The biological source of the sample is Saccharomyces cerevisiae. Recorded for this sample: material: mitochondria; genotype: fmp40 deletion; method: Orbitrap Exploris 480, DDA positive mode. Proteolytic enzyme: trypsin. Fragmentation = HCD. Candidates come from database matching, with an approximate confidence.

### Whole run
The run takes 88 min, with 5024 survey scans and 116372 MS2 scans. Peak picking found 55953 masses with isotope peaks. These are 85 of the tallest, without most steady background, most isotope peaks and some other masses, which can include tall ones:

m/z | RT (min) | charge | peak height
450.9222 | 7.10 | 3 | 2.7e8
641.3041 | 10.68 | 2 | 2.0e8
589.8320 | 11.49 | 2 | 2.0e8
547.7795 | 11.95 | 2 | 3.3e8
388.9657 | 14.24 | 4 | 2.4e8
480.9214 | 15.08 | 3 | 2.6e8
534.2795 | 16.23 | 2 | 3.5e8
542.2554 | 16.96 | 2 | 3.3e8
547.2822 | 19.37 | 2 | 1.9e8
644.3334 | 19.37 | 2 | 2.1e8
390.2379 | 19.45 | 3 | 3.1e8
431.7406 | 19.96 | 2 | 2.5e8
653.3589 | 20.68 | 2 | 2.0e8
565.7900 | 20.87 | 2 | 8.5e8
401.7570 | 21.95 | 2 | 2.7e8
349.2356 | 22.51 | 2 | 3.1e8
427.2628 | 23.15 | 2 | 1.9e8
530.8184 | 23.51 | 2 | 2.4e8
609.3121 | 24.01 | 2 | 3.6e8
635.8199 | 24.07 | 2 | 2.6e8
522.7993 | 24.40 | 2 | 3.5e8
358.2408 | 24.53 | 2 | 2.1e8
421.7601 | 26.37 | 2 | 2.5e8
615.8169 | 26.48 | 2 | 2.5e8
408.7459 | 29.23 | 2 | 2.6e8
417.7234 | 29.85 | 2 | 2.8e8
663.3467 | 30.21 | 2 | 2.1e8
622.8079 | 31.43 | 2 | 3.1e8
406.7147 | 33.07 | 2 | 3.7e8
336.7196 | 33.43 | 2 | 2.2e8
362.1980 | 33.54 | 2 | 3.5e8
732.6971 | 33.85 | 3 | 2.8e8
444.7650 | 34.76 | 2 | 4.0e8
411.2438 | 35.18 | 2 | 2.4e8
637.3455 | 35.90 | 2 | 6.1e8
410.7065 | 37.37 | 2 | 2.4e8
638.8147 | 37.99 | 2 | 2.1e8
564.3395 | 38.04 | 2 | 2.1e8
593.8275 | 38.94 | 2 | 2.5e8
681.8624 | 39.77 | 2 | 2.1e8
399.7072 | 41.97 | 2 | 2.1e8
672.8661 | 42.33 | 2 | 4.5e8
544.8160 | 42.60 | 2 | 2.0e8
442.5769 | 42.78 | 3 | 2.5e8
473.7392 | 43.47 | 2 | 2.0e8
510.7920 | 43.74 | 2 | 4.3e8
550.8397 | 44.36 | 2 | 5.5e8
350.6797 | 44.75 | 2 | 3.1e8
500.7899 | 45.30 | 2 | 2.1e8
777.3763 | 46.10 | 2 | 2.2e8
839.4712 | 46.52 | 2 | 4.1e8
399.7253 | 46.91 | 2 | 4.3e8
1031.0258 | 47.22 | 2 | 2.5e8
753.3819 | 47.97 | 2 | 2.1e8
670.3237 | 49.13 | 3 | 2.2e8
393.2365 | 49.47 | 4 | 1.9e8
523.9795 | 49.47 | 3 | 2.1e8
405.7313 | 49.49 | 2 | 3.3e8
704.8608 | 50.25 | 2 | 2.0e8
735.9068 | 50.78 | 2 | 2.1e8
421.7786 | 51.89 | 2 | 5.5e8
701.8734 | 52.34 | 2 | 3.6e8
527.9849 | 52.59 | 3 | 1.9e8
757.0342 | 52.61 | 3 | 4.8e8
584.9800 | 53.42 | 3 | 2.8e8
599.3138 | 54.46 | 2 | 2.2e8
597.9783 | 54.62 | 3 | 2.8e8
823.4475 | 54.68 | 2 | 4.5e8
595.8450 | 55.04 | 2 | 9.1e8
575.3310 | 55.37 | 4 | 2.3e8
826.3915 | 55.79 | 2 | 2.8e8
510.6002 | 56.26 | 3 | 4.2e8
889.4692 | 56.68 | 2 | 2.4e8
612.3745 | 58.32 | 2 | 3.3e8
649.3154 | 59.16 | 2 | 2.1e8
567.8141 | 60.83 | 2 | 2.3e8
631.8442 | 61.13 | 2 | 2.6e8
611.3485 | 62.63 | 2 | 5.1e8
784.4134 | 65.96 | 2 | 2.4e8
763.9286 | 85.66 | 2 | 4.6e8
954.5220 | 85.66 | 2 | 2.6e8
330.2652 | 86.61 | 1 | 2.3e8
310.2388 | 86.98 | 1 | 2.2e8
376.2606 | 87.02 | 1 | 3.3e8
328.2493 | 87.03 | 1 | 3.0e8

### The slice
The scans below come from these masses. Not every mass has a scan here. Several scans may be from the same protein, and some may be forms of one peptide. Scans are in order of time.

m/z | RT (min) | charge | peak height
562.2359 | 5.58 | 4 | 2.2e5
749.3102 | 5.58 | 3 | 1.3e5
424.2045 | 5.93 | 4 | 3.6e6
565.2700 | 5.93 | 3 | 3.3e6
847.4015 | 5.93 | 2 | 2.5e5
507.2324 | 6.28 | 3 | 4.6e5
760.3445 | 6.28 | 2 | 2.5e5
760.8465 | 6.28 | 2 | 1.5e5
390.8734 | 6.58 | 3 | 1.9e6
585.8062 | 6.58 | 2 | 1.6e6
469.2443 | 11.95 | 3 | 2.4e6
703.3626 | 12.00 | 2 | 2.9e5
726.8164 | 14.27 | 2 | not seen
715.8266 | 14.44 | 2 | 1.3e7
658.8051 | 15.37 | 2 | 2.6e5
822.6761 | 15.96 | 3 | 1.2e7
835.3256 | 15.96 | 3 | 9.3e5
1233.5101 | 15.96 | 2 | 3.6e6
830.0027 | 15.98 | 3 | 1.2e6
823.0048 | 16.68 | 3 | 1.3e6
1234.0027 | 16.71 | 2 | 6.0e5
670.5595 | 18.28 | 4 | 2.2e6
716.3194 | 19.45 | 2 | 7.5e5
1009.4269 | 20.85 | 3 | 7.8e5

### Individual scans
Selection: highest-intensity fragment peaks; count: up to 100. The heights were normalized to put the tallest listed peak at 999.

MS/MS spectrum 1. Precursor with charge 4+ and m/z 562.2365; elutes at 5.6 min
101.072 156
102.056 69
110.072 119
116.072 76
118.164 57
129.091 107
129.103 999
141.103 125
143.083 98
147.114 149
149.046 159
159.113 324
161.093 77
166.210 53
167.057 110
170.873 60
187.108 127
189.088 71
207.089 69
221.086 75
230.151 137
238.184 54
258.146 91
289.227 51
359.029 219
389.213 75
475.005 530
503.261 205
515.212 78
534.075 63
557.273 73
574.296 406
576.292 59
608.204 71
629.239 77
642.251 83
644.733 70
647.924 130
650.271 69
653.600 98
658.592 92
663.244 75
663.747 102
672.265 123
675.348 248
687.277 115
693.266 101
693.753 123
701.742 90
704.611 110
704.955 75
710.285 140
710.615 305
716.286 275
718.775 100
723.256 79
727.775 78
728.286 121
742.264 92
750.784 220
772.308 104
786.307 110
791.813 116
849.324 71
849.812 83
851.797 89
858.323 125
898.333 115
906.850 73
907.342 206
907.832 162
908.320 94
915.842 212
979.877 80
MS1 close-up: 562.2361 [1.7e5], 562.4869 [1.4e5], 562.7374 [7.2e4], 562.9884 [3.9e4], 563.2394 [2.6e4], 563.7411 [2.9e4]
Assigned peaks: y1+ 147.114, y3+ 389.213, y4+ 503.261, y5+ 574.296, y6+ 675.348, y12++ 672.265, y15++ 858.323, y16++ 915.842, y17++ 979.877, y17+++ 653.600, y18+++ 687.277, y19+++ 716.286, b2+ 187.108, b12++ 693.753, b13++ 750.784, b14++ 786.307, y1-H2O+ 129.103, y2-NH3+ 258.146, y5-NH3+ 557.273, y12-H2O++ 663.244, y12-NH3++ 663.747, y13-NH3++ 727.775, y14-H2O++ 791.813, y15-H2O++ 849.324, y15-NH3++ 849.812, y16-H2O++ 906.850, y16-NH3++ 907.342, b13-NH3++ 742.264, a2+ 159.113, int. ST-CO 161.093, int. ST 189.088, int. TK 230.151, immonium Q 101.072, immonium E 102.056
Shortlist:
  VSTKDDEQSNEDNATANNQK plus a calcium ion in place of two protons (+37.947 Da), site not determined (fairly high, 90%)
Source protein: Mitochondrial intermembrane space import and assembly protein 40 (MIA40, P36046)

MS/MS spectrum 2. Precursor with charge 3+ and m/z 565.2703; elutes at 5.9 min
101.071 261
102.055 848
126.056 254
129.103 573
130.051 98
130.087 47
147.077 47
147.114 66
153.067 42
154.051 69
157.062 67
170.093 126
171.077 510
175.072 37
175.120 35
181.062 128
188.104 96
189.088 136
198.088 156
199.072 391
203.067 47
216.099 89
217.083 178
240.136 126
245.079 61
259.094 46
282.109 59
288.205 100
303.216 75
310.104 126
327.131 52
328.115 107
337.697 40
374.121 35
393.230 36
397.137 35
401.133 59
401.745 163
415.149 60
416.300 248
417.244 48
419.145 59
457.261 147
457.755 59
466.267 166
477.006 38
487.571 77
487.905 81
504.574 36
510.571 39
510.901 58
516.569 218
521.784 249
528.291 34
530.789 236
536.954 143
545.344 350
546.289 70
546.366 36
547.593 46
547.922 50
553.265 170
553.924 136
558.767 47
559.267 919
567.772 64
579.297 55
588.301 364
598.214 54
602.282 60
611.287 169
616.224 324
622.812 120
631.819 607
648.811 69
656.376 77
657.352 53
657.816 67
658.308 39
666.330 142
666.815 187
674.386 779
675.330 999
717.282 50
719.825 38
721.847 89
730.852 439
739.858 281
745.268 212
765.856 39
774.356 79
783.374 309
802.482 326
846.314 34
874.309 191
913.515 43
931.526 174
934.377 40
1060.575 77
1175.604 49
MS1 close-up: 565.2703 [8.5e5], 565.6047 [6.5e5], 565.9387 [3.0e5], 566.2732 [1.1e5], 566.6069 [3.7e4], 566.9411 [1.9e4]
Assigned peaks: y1+ 147.114, y2+ 303.216, y3+ 416.300, y4+ 545.344, y5+ 674.386, y5++ 337.697, y6+ 802.482, y6++ 401.745, y7+ 931.526, y7++ 466.267, y8+ 1060.575, y8++ 530.789, y9+ 1175.604, y9++ 588.301, y10++ 631.819, y11++ 675.330, y12++ 739.858, y13++ 783.374, b2+ 216.099, b13++ 774.356, y1-H2O+ 129.103, y1-NH3+ 130.087, y5-H2O+ 656.376, y6-NH3++ 393.230, y7-H2O+ 913.515, y7-H2O++ 457.261, y7-NH3++ 457.755, y8-H2O++ 521.784, y9-H2O++ 579.297, y10-H2O++ 622.812, y11-H2O++ 666.330, y11-NH3++ 666.815, y12-H2O++ 730.852, b2-H2O+ 198.088, b2-NH3+ 199.072, b3-H2O+ 327.131, b3-NH3+ 328.115, b4-NH3+ 415.149, b6-H2O+ 616.224, b7-H2O+ 745.268, b8-H2O+ 874.309, a1+ 101.071, a2+ 188.104, p-H2O+++ 559.267, int. SS-CO 147.077, int. SS-H2O 157.062, int. SS 175.072, int. SE-CO 189.088, int. SD 203.067, int. SE 217.083, int. DE 245.079, int. EE 259.094, int. DEE 374.121, int. ESSD 419.145, immonium E 102.055
Shortlist:
  QSESSDEEKEELRK (high, 99%)
Source protein: Mitochondrial intermembrane space import and assembly protein 40 (MIA40, P36046)

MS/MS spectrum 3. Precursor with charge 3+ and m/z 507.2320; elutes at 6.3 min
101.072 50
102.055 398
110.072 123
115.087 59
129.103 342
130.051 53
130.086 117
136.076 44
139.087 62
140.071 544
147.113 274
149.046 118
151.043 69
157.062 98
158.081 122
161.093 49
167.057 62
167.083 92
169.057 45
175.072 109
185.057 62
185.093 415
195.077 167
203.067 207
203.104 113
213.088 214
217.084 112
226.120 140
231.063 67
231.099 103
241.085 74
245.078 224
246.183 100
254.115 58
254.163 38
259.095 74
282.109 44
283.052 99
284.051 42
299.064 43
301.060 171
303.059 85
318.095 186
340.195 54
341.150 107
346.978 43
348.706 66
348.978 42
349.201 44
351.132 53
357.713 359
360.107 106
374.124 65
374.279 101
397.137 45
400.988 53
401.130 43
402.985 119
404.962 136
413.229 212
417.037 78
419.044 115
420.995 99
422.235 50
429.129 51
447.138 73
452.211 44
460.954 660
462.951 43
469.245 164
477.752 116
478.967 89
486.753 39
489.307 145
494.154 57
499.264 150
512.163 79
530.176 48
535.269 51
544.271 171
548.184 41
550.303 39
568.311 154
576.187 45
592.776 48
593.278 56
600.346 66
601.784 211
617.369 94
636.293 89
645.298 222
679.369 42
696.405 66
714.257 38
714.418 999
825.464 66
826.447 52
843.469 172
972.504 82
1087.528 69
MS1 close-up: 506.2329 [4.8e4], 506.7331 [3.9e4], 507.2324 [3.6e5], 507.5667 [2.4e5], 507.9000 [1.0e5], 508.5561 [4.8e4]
Assigned peaks: y1+ 147.113, y2+ 246.183, y3+ 374.279, y4+ 489.307, y5+ 617.369, y6+ 714.418, y6++ 357.713, y7+ 843.469, y7++ 422.235, y8+ 972.504, y8++ 486.753, y9+ 1087.528, y9++ 544.271, y10++ 601.784, y11++ 645.298, b2+ 231.099, b5+ 548.184, y1-H2O+ 129.103, y1-NH3+ 130.086, y5-NH3+ 600.346, y6-H2O+ 696.405, y6-H2O++ 348.706, y6-NH3++ 349.201, y7-H2O++ 413.229, y8-H2O++ 477.752, y9-H2O++ 535.269, y10-H2O++ 592.776, y10-NH3++ 593.278, y11-H2O++ 636.293, b2-H2O+ 213.088, b5-H2O+ 530.176, a1+ 102.055, a2+ 203.104, int. SD-CO 175.072, int. SD-H2O 185.057, int. SD 203.067, int. DE-CO 217.084, int. PQ 226.120, int. DD 231.063, int. EE-H2O 241.085, int. DE 245.078, int. EE 259.095, int. SDD 318.095, int. PQD 341.150, int. DDE 360.107, int. DEE 374.124, int. SDDE 447.138, int. PQDK 469.245, int. PQDKV 568.311, immonium Q 101.072
Shortlist:
  ETSDDEEPQDKVK (high, 99%)
Source protein: Mitochondrial intermembrane space import and assembly protein 40 (MIA40, P36046)

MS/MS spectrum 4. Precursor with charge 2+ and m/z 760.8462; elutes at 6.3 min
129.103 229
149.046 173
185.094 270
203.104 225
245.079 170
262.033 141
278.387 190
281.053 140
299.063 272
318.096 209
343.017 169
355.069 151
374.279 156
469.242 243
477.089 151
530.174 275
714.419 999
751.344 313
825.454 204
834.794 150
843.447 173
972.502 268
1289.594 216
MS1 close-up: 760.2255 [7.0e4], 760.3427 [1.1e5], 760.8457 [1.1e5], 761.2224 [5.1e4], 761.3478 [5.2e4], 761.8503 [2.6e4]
Assigned peaks: y3+ 374.279, y6+ 714.419, y8+ 972.502, y11+ 1289.594, y1-H2O+ 129.103, y7-H2O+ 825.454, b5-H2O+ 530.174, a2+ 203.104, p-H2O++ 751.344, int. DE 245.079, int. SDD 318.096, int. PQDK 469.242
Shortlist:
  ETSDDEEPQDKVK isolated at M+1 (fairly high, 90%)
Source protein: Mitochondrial intermembrane space import and assembly protein 40 (MIA40, P36046)

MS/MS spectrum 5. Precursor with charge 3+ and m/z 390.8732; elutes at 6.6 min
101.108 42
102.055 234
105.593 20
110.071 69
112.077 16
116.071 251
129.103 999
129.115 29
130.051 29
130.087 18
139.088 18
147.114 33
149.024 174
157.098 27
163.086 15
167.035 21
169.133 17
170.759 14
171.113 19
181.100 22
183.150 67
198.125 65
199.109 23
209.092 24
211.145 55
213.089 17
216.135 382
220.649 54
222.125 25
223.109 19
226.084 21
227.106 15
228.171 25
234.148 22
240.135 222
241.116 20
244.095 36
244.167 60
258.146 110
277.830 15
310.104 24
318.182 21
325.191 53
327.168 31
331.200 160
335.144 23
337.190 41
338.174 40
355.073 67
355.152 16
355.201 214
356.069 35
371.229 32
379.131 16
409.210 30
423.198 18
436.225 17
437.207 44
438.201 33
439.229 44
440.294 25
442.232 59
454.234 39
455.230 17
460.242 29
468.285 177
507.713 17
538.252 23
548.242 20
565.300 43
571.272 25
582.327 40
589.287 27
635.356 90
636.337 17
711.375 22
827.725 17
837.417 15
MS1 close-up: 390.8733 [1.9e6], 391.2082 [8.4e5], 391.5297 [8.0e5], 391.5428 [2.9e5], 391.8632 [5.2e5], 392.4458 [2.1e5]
Assigned peaks: y1+ 116.071, y2+ 244.167, y3+ 331.200, y4+ 460.242, y5+ 589.287, b2+ 258.146, b3+ 355.201, b4+ 468.285, b5+ 582.327, b6+ 711.375, y3-H2O++ 157.098, y4-H2O+ 442.232, y5-H2O+ 571.272, b2-H2O+ 240.135, b3-H2O+ 337.190, b3-NH3+ 338.174, b5-NH3+ 565.300, a1+ 101.108, int. PLN 325.191, int. EPLN 454.234, immonium E 102.055
Shortlist:
  KEPLNEESKP (high, 99%)
Source protein: Mitochondrial intermembrane space import and assembly protein 40 (MIA40, P36046)

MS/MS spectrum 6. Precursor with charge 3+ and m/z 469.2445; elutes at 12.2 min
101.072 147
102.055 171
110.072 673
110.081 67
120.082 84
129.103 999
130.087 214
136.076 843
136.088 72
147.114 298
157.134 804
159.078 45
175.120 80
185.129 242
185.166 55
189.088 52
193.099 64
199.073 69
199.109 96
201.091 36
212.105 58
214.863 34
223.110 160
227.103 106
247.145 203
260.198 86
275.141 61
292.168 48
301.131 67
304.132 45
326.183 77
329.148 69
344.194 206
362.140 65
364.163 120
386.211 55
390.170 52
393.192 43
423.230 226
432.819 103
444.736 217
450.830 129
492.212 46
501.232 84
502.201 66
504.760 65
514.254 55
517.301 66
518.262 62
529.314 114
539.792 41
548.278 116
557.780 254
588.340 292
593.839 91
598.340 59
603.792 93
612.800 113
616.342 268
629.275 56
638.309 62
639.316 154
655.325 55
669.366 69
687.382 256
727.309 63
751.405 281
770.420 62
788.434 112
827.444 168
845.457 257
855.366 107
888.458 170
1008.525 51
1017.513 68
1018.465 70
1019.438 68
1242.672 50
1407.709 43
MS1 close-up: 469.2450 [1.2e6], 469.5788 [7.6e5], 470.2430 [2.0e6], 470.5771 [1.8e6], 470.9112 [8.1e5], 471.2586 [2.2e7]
Assigned peaks: y1+ 147.114, y2+ 260.198, y4+ 517.301, y5+ 588.340, y6+ 751.405, y7+ 888.458, y7++ 444.736, y8+ 1017.513, y9++ 557.780, y10++ 639.316, b2+ 292.168, b4+ 518.262, b5+ 655.325, b8+ 1018.465, y1-H2O+ 129.103, y1-NH3+ 130.087, b2-NH3+ 275.141, b4-NH3+ 501.232, int. AEQ 329.148, int. PEH 364.163, int. YPE 390.170, int. YAEQ 492.212, int. PEHYAE 727.309, immonium Q 101.072, immonium E 102.055, immonium H 110.072, immonium Y 136.076
Shortlist:
  KYPEHYAEQLK (high, 99%)
Source protein: Mitochondrial intermembrane space import and assembly protein 40 (MIA40, P36046)

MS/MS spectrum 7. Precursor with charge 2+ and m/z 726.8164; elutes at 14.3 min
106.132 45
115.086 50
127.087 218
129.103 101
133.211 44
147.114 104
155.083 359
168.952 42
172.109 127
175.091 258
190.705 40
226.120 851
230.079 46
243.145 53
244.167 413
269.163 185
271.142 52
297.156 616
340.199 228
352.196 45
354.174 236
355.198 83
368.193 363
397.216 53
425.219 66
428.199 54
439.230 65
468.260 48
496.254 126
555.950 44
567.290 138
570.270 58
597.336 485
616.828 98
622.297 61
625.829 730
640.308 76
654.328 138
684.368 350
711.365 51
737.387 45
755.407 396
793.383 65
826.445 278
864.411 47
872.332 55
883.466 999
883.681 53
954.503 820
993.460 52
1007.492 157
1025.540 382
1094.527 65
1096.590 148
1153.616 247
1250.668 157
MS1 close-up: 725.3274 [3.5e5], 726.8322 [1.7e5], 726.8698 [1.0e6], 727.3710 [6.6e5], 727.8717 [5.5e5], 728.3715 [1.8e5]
Assigned peaks: y1+ 147.114, y8+ 793.383, y9+ 864.411, y10+ 993.460, y11+ 1094.527, b2+ 230.079, y1-H2O+ 129.103
Shortlist:
  NDETEAGPQLGGDK with a sodium ion in place of a proton (+21.982 Da); the site is not settled (low, 40%)
Source protein: Mitochondrial intermembrane space import and assembly protein 40 (MIA40, P36046), if the peptide is right

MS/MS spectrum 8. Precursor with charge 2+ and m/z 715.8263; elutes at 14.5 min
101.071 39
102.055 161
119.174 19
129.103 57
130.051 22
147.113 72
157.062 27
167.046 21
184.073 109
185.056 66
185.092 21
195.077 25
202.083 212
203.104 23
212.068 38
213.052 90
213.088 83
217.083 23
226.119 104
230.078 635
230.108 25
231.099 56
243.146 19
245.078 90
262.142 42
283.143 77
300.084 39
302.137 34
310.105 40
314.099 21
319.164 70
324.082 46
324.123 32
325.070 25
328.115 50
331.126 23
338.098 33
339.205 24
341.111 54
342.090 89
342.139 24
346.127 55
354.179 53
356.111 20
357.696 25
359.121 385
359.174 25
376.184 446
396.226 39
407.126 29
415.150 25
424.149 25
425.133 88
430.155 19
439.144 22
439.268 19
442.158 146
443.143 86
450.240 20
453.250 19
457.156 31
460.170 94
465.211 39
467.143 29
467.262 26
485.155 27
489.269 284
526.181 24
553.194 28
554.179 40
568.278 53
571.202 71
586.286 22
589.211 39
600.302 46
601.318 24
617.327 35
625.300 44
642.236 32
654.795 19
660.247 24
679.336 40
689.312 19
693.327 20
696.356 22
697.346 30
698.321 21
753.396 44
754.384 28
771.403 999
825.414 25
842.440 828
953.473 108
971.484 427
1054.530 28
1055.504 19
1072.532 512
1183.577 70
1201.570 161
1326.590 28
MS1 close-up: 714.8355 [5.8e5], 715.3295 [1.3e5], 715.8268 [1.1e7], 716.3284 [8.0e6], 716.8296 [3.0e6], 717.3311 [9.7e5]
Assigned peaks: y1+ 147.113, y2+ 262.142, y3+ 319.164, y4+ 376.184, y5+ 489.269, y6+ 617.327, y7++ 357.696, y8+ 771.403, y9+ 842.440, y10+ 971.484, y11+ 1072.532, y12+ 1201.570, b2+ 230.078, b3+ 359.121, b4+ 460.170, b5+ 589.211, b6+ 660.247, y1-H2O+ 129.103, y3-NH3+ 302.137, y6-NH3+ 600.302, y8-H2O+ 753.396, y8-NH3+ 754.384, y9-NH3+ 825.414, y10-H2O+ 953.473, y11-H2O+ 1054.530, y11-NH3+ 1055.504, b2-H2O+ 212.068, b2-NH3+ 213.052, b3-H2O+ 341.111, b4-H2O+ 442.158, b4-NH3+ 443.143, b5-H2O+ 571.202, b6-H2O+ 642.236, a2+ 202.083, a3+ 331.126, int. ET-CO 203.104, int. ET-H2O 213.088, int. DE-CO 217.083, int. PQ 226.119, int. ET 231.099, int. DE 245.078, int. GPQ 283.143, int. DET-H2O 328.115, int. PQL 339.205, int. DET 346.127, int. AGPQ 354.179, int. GPQL 396.226, int. PQLGG 453.250, int. PQLGGD 568.278, immonium Q 101.071, immonium E 102.055
Shortlist:
  NDETEAGPQLGGDK (high, 99%)
Source protein: Mitochondrial intermembrane space import and assembly protein 40 (MIA40, P36046)

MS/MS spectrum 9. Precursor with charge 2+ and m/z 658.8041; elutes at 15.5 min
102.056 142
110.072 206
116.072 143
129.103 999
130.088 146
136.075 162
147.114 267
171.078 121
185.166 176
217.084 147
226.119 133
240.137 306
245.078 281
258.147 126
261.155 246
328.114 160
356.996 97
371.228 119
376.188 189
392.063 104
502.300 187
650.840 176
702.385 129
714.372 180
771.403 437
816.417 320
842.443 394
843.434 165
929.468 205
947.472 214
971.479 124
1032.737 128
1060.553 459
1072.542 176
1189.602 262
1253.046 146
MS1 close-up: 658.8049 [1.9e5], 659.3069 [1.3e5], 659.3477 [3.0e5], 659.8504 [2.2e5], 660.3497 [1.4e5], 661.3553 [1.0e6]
Relative to scan 8, this peptide measures about 114.04 Da lighter. The peaks in common include scan 8's y1+, y4+, y8+, y9+, y10+ and y11+. Moved by the same mass: that scan's b3+ to 245.078 (b2+ here).
Assigned peaks: y1+ 147.114, y4+ 376.188, y7+ 714.372, y8+ 771.403, y9+ 842.443, y10+ 971.479, y11+ 1072.542, b2+ 245.078, y1-H2O+ 129.103, y1-NH3+ 130.088, b3-H2O+ 328.114, a2+ 217.084, int. AGP 226.119, immonium E 102.056
Shortlist:
  DETEAGPQLGGDK (high, 99%)
Source protein: Mitochondrial intermembrane space import and assembly protein 40 (MIA40, P36046)

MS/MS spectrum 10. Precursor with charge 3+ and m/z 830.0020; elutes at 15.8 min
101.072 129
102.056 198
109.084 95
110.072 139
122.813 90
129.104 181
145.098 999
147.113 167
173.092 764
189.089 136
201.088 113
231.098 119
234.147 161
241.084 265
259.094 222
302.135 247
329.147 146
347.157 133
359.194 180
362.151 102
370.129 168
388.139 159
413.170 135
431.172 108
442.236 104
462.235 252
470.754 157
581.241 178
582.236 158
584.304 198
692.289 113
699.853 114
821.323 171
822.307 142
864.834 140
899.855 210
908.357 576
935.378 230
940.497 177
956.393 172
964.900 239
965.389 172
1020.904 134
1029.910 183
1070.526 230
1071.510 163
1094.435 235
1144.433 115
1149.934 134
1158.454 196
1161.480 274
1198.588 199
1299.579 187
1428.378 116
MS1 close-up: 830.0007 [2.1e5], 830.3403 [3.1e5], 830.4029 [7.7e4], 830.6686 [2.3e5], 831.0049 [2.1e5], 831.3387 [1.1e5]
Assigned peaks: y1+ 147.113, y2+ 234.147, y4+ 462.235, y6+ 692.289, y7+ 821.323, y8+ 935.378, y10+ 1161.480, y10++ 581.241, y16++ 864.834, y17++ 908.357, y18++ 964.900, y21++ 1158.454, b2+ 173.092, b3+ 302.135, b4+ 431.172, y1-H2O+ 129.104, y10-NH3+ 1144.433, y17-NH3++ 899.855, y18-NH3++ 956.393, y19-NH3++ 1020.904, y21-NH3++ 1149.934, b4-H2O+ 413.170, b11-H2O+ 1094.435, a2+ 145.098, int. AE 201.088, int. EE-CO 231.098, int. EE-H2O 241.084, int. EE 259.094, int. EEE-H2O 370.129, int. EEE 388.139, immonium Q 101.072, immonium E 102.056
Shortlist:
  TAEEELSSGGEQSPENEDDNNSK + a sodium ion in place of a proton (+21.982 Da) (site open) (fairly high, 90%)
Source protein: Mitochondrial intermembrane space import and assembly protein 40 (MIA40, P36046)

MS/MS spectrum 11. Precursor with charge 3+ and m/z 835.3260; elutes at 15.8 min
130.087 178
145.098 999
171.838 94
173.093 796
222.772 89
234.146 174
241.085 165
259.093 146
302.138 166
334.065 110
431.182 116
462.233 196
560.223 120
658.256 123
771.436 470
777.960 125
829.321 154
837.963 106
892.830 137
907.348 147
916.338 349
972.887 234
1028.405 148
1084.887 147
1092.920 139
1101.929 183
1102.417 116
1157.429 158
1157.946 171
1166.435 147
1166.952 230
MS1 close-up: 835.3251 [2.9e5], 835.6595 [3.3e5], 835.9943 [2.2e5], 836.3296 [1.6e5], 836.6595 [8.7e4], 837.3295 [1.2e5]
Assigned peaks: y2+ 234.146, y4+ 462.233, y17++ 916.338, y18++ 972.887, y20++ 1101.929, y21++ 1166.435, y21+++ 777.960, b2+ 173.093, b3+ 302.138, b4+ 431.182, b5+ 560.223, y1-NH3+ 130.087, y17-H2O++ 907.348, y19-H2O++ 1028.405, y20-H2O++ 1092.920, y21-H2O++ 1157.429, y21-NH3++ 1157.946, a2+ 145.098, p-H2O+++ 829.321, int. EE-H2O 241.085, int. EE 259.093
Shortlist:
  TAEEELSSGGEQSPENEDDNNSK plus a calcium ion in place of two protons (+37.947 Da), site not determined (low, 40%)
Source protein: Mitochondrial intermembrane space import and assembly protein 40 (MIA40, P36046), if the peptide is right

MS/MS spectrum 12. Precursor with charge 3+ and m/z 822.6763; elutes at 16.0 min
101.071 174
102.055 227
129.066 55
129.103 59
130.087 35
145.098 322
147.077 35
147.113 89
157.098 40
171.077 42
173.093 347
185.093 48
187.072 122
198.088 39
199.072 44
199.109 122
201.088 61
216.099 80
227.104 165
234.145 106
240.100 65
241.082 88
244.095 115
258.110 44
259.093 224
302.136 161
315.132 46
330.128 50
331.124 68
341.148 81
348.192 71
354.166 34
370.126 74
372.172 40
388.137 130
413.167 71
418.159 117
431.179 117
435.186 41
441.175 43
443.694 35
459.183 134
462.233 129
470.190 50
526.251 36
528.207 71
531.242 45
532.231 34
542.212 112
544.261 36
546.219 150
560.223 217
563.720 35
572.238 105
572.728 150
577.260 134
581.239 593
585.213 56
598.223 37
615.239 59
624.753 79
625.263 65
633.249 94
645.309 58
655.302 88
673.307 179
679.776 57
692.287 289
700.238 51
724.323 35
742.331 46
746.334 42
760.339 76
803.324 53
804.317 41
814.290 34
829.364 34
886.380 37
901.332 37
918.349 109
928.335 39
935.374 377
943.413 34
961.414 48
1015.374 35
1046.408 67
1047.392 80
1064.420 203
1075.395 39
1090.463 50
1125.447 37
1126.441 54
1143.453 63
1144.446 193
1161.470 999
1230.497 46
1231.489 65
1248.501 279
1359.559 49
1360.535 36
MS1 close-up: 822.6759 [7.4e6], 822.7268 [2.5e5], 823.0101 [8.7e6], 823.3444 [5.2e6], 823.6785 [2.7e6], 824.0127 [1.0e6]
Relative to scan 10, this peptide measures about 21.98 Da lighter. Recurring here: scan 10's b4+, y1+, y2+, y4+, y6+, y8+, y10+ and y10++.
Assigned peaks: y1+ 147.113, y2+ 234.145, y3+ 348.192, y4+ 462.233, y5+ 577.260, y6+ 692.287, y8+ 935.374, y9+ 1064.420, y10+ 1161.470, y10++ 581.239, y11+ 1248.501, y11++ 624.753, b2+ 173.093, b3+ 302.136, b4+ 431.179, b5+ 560.223, b6+ 673.307, b7+ 760.339, b10+ 961.414, b11+ 1090.463, y1-H2O+ 129.103, y1-NH3+ 130.087, y7-H2O+ 803.324, y8-NH3+ 918.349, y8-H2O++ 459.183, y9-H2O+ 1046.408, y9-NH3+ 1047.392, y10-H2O+ 1143.453, y10-NH3+ 1144.446, y10-H2O++ 572.238, y10-NH3++ 572.728, y11-H2O+ 1230.497, y12-H2O++ 679.776, b4-H2O+ 413.167, b5-H2O+ 542.212, b6-H2O+ 655.302, b7-H2O+ 742.331, b8-H2O+ 829.364, b9-H2O+ 886.380, b10-H2O+ 943.413, a2+ 145.098, a5+ 532.231, a6+ 645.309, int. SP-CO 157.098, int. SP 185.093, int. GE 187.072, int. QS-H2O 198.088, int. PE-CO 199.109, int. AE 201.088, int. QS 216.099, int. PE 227.104, int. EQ-H2O 240.100, int. EE-H2O 241.082, int. EN 244.095, int. EQ 258.110, int. EE 259.093, int. GEQ 315.132, int. AEE 330.128, int. SGGE 331.124, int. PEN 341.148, int. EEE-H2O 370.126, int. EEE 388.137, int. PENE 470.190, int. PENED 585.213, immonium Q 101.071, immonium E 102.055
Shortlist:
  TAEEELSSGGEQSPENEDDNNSK (high, 99%)
Source protein: Mitochondrial intermembrane space import and assembly protein 40 (MIA40, P36046)

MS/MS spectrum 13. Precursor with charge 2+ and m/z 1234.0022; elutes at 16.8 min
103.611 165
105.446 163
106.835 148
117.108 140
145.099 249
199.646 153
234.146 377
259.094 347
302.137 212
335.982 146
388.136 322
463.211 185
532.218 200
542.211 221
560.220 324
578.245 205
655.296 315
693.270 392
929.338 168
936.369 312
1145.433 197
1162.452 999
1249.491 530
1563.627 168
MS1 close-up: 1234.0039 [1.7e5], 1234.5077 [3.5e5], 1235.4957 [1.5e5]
Assigned peaks: y2+ 234.146, y4+ 463.211, y5+ 578.245, y6+ 693.270, y8+ 936.369, y10+ 1162.452, y11+ 1249.491, y14+ 1563.627, b3+ 302.137, b5+ 560.220, y10-NH3+ 1145.433, b5-H2O+ 542.211, b6-H2O+ 655.296, a2+ 145.099, int. EE 259.094, int. EEE 388.136
Shortlist:
  TAEEELSSGGEQSPENEDDNDSK (fairly high, 90%)
Source protein: Mitochondrial intermembrane space import and assembly protein 40 (MIA40, P36046) (or a close relative)

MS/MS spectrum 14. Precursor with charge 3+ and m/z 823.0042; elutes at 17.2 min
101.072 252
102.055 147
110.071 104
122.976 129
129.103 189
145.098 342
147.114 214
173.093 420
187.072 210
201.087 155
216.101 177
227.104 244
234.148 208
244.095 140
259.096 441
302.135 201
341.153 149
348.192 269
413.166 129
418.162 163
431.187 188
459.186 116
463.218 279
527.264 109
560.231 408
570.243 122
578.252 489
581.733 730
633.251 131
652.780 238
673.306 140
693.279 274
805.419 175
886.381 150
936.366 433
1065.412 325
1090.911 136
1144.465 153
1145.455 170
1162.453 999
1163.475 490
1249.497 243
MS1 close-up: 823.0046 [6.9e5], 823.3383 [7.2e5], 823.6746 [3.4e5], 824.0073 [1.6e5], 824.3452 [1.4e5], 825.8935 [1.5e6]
Same neutral mass as scan 13, at another charge and at about the same time. Shared peaks include that scan's b5+, y2+, y4+, y5+, y6+, y8+, y10+ and y11+.
Assigned peaks: y1+ 147.114, y2+ 234.148, y4+ 463.218, y5+ 578.252, y6+ 693.279, y8+ 936.366, y9+ 1065.412, y10+ 1162.453, y10++ 581.733, y11+ 1249.497, b2+ 173.093, b3+ 302.135, b4+ 431.187, b5+ 560.231, b6+ 673.306, y1-H2O+ 129.103, y10-H2O+ 1144.465, y10-NH3+ 1145.455, b4-H2O+ 413.166, b9-H2O+ 886.381, a2+ 145.098, int. GE 187.072, int. AE 201.087, int. QS 216.101, int. PE 227.104, int. EN 244.095, int. EE 259.096, immonium Q 101.072, immonium E 102.055
Shortlist:
  TAEEELSSGGEQSPENEDDNDSK (high, 99%)
Source protein: Mitochondrial intermembrane space import and assembly protein 40 (MIA40, P36046) (or a close relative)

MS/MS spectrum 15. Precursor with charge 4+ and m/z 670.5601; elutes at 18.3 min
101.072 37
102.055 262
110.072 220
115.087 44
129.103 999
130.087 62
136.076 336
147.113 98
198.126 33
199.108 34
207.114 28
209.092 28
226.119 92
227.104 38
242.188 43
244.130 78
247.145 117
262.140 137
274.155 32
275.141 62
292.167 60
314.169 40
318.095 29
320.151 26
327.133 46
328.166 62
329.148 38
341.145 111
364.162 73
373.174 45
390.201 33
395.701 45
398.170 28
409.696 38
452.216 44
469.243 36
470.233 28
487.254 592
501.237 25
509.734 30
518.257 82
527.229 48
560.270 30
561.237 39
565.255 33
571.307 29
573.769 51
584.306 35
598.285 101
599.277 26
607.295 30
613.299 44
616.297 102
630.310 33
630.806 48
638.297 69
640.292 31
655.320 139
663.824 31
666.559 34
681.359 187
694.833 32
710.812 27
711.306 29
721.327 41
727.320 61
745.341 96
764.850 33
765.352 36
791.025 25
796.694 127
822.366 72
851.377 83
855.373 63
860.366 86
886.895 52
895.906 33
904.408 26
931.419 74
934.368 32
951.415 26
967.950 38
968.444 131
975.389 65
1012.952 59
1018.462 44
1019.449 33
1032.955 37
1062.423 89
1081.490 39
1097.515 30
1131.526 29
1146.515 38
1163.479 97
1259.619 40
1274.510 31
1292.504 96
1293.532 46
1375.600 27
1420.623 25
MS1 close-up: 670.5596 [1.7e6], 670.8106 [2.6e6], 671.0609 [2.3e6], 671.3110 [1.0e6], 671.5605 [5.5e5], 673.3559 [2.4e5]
Relative to scan 6, the neutral mass is about 1273.50 Da heavier. Recurring here: scan 6's b2+, b4+, b5+, b8+ and y1+. Moved by the same mass, divided by the ion's charge: that scan's y7++ to 1081.490 (y18++ here).
Assigned peaks: y1+ 147.113, y2+ 262.140, y3+ 390.201, y4+ 487.254, y4++ 244.130, y5+ 616.297, y6+ 745.341, y6++ 373.174, y7+ 860.366, y8+ 975.389, y9+ 1062.423, y10+ 1163.479, y11+ 1292.504, y12+ 1420.623, y12++ 710.812, y15++ 895.906, y16++ 931.419, y17++ 1012.952, y18++ 1081.490, y18+++ 721.327, y20+++ 796.694, b2+ 292.167, b4+ 518.257, b5+ 655.320, b5++ 328.166, b6++ 409.696, b8+ 1018.462, b8++ 509.734, b9+ 1146.515, b9++ 573.769, b10+ 1259.619, b10++ 630.310, b15+++ 607.295, b16++ 967.950, y1-H2O+ 129.103, y1-NH3+ 130.087, y4-H2O+ 469.243, y4-NH3+ 470.233, y5-H2O+ 598.285, y5-NH3+ 599.277, y6-H2O+ 727.320, y6-H2O++ 364.162, y11-H2O+ 1274.510, y14-H2O++ 822.366, y15-H2O++ 886.895, b2-H2O+ 274.155, b2-NH3+ 275.141, b4-NH3+ 501.237, b5-NH3+ 638.297, b9-NH3++ 565.255, int. PQ-CO 198.126, int. PE-CO 199.108, int. PE-H2O 209.092, int. PQ 226.119, int. PE 227.104, int. LK 242.188, int. SDD 318.095, int. AEQ 329.148, int. PQD 341.145, int. YPEH 527.229, immonium Q 101.072, immonium E 102.055, immonium H 110.072, immonium Y 136.076
Shortlist:
  KYPEHYAEQLKETSDDEEPQDK (high, 99%)
Source protein: Mitochondrial intermembrane space import and assembly protein 40 (MIA40, P36046)

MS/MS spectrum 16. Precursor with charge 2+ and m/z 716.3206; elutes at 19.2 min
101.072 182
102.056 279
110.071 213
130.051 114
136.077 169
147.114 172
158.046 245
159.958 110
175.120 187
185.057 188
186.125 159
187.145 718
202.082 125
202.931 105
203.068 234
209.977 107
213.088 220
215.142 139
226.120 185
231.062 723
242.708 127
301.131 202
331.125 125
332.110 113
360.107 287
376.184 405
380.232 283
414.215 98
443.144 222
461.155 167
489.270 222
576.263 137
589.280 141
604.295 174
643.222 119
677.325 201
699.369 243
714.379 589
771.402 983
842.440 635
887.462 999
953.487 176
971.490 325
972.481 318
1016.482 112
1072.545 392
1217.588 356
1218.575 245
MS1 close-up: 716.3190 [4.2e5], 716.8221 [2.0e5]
Compared with scan 8, the neutral mass is about 0.99 Da heavier. The peaks in common include scan 8's y1+, y4+, y5+, y8+, y9+, y10+ and y11+. Shifted by that mass: that scan's b2+ to 231.062, b3+ to 360.107, b4+ to 461.155.
Assigned peaks: y1+ 147.114, y4+ 376.184, y5+ 489.270, y7+ 714.379, y8+ 771.402, y9+ 842.440, y10+ 971.490, y11+ 1072.545, b2+ 231.062, b3+ 360.107, b4+ 461.155, y10-H2O+ 953.487, b4-H2O+ 443.144, b6-H2O+ 643.222, a2+ 203.068, a3+ 332.110, int. PQ 226.120, immonium Q 101.072, immonium E 102.056
Shortlist:
  N(deam)DETEAGPQLGGDK (high, 98%)
Source protein: Mitochondrial intermembrane space import and assembly protein 40 (MIA40, P36046)

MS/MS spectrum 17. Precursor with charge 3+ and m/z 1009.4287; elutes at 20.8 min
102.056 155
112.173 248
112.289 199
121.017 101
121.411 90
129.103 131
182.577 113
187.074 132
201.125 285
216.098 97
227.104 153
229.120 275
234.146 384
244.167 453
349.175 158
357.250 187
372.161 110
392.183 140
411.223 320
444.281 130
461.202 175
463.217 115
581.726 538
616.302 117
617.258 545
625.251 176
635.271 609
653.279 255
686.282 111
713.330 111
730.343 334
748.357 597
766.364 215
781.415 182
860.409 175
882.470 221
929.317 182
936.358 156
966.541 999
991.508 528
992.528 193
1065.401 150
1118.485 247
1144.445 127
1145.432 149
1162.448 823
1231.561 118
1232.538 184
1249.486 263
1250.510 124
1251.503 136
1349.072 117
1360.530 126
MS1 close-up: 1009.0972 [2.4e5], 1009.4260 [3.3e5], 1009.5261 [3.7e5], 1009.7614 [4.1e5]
Assigned peaks: y2+ 234.146, y3+ 349.175, y4+ 463.217, y8+ 936.358, y9+ 1065.401, y10+ 1162.448, y10++ 581.726, y11+ 1249.486, y11++ 625.251, b2+ 229.120, b8+ 860.409, b10+ 1118.485, b11+ 1231.561, y1-H2O+ 129.103, y10-H2O+ 1144.445, y10-NH3+ 1145.432, y12-NH3+ 1360.530, a2+ 201.125, immonium E 102.056
Shortlist:
  VESDKTAEEELSSGGEQSPENEDDNDSK isolated at M+1 (fairly high, 90%)
Source protein: Mitochondrial intermembrane space import and assembly protein 40 (MIA40, P36046) (or a close relative)

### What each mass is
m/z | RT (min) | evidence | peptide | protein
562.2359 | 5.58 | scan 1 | VSTKDDEQSNEDNATANNQK with a calcium ion in place of two protons (+37.947 Da) (unlocalised) | MIA40
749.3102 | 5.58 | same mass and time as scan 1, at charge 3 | VSTKDDEQSNEDNATANNQK plus a calcium ion in place of two protons (+37.947 Da), site not determined | MIA40
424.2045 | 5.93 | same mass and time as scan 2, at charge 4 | QSESSDEEKEELRK | MIA40
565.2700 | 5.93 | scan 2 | QSESSDEEKEELRK | MIA40
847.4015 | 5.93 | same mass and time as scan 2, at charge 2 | QSESSDEEKEELRK | MIA40
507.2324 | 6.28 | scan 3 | ETSDDEEPQDKVK | MIA40
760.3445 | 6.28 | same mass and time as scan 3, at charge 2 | ETSDDEEPQDKVK | MIA40
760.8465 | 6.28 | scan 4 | ETSDDEEPQDKVK isolated at M+1 | MIA40
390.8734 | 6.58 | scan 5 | KEPLNEESKP | MIA40
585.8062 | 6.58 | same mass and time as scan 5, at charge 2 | KEPLNEESKP | MIA40
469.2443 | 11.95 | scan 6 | KYPEHYAEQLK | MIA40
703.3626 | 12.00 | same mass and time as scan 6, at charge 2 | KYPEHYAEQLK | MIA40
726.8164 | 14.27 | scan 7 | NDETEAGPQLGGDK, carrying a sodium ion in place of a proton (+21.982 Da) at an undetermined site (only a guess) | MIA40, if the peptide is right
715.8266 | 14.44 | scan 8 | NDETEAGPQLGGDK | MIA40
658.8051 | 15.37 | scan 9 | DETEAGPQLGGDK | MIA40
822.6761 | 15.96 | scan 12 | TAEEELSSGGEQSPENEDDNNSK | MIA40
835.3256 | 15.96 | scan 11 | TAEEELSSGGEQSPENEDDNNSK, carrying a calcium ion in place of two protons (+37.947 Da) at an undetermined site (only a guess) | MIA40, if the peptide is right
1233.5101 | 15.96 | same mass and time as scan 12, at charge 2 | TAEEELSSGGEQSPENEDDNNSK | MIA40
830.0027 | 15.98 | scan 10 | TAEEELSSGGEQSPENEDDNNSK with a sodium ion in place of a proton (+21.982 Da); the site is not settled | MIA40
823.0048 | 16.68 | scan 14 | TAEEELSSGGEQSPENEDDNDSK | MIA40 (or a close relative)
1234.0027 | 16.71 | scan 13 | TAEEELSSGGEQSPENEDDNDSK | MIA40 (or a close relative)
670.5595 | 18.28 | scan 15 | KYPEHYAEQLKETSDDEEPQDK | MIA40
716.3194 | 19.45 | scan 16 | N(deam)DETEAGPQLGGDK | MIA40
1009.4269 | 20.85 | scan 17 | VESDKTAEEELSSGGEQSPENEDDNDSK isolated at M+1 | MIA40 (or a close relative)

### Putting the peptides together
- Scans 1, 2, 3, 4, 5, 6, 8, 9, 10, 12, 13, 14, 15, 16 and 17: 11 peptides of Mitochondrial intermembrane space import and assembly protein 40 (MIA40, P36046). These scans cover residues 77-104, 116-129, 162-181, 253-266, 343-366 and 394-403 of its 403 residues. 2 of the peptides could also come from a close relative. Scans 7 and 11 may belong here too.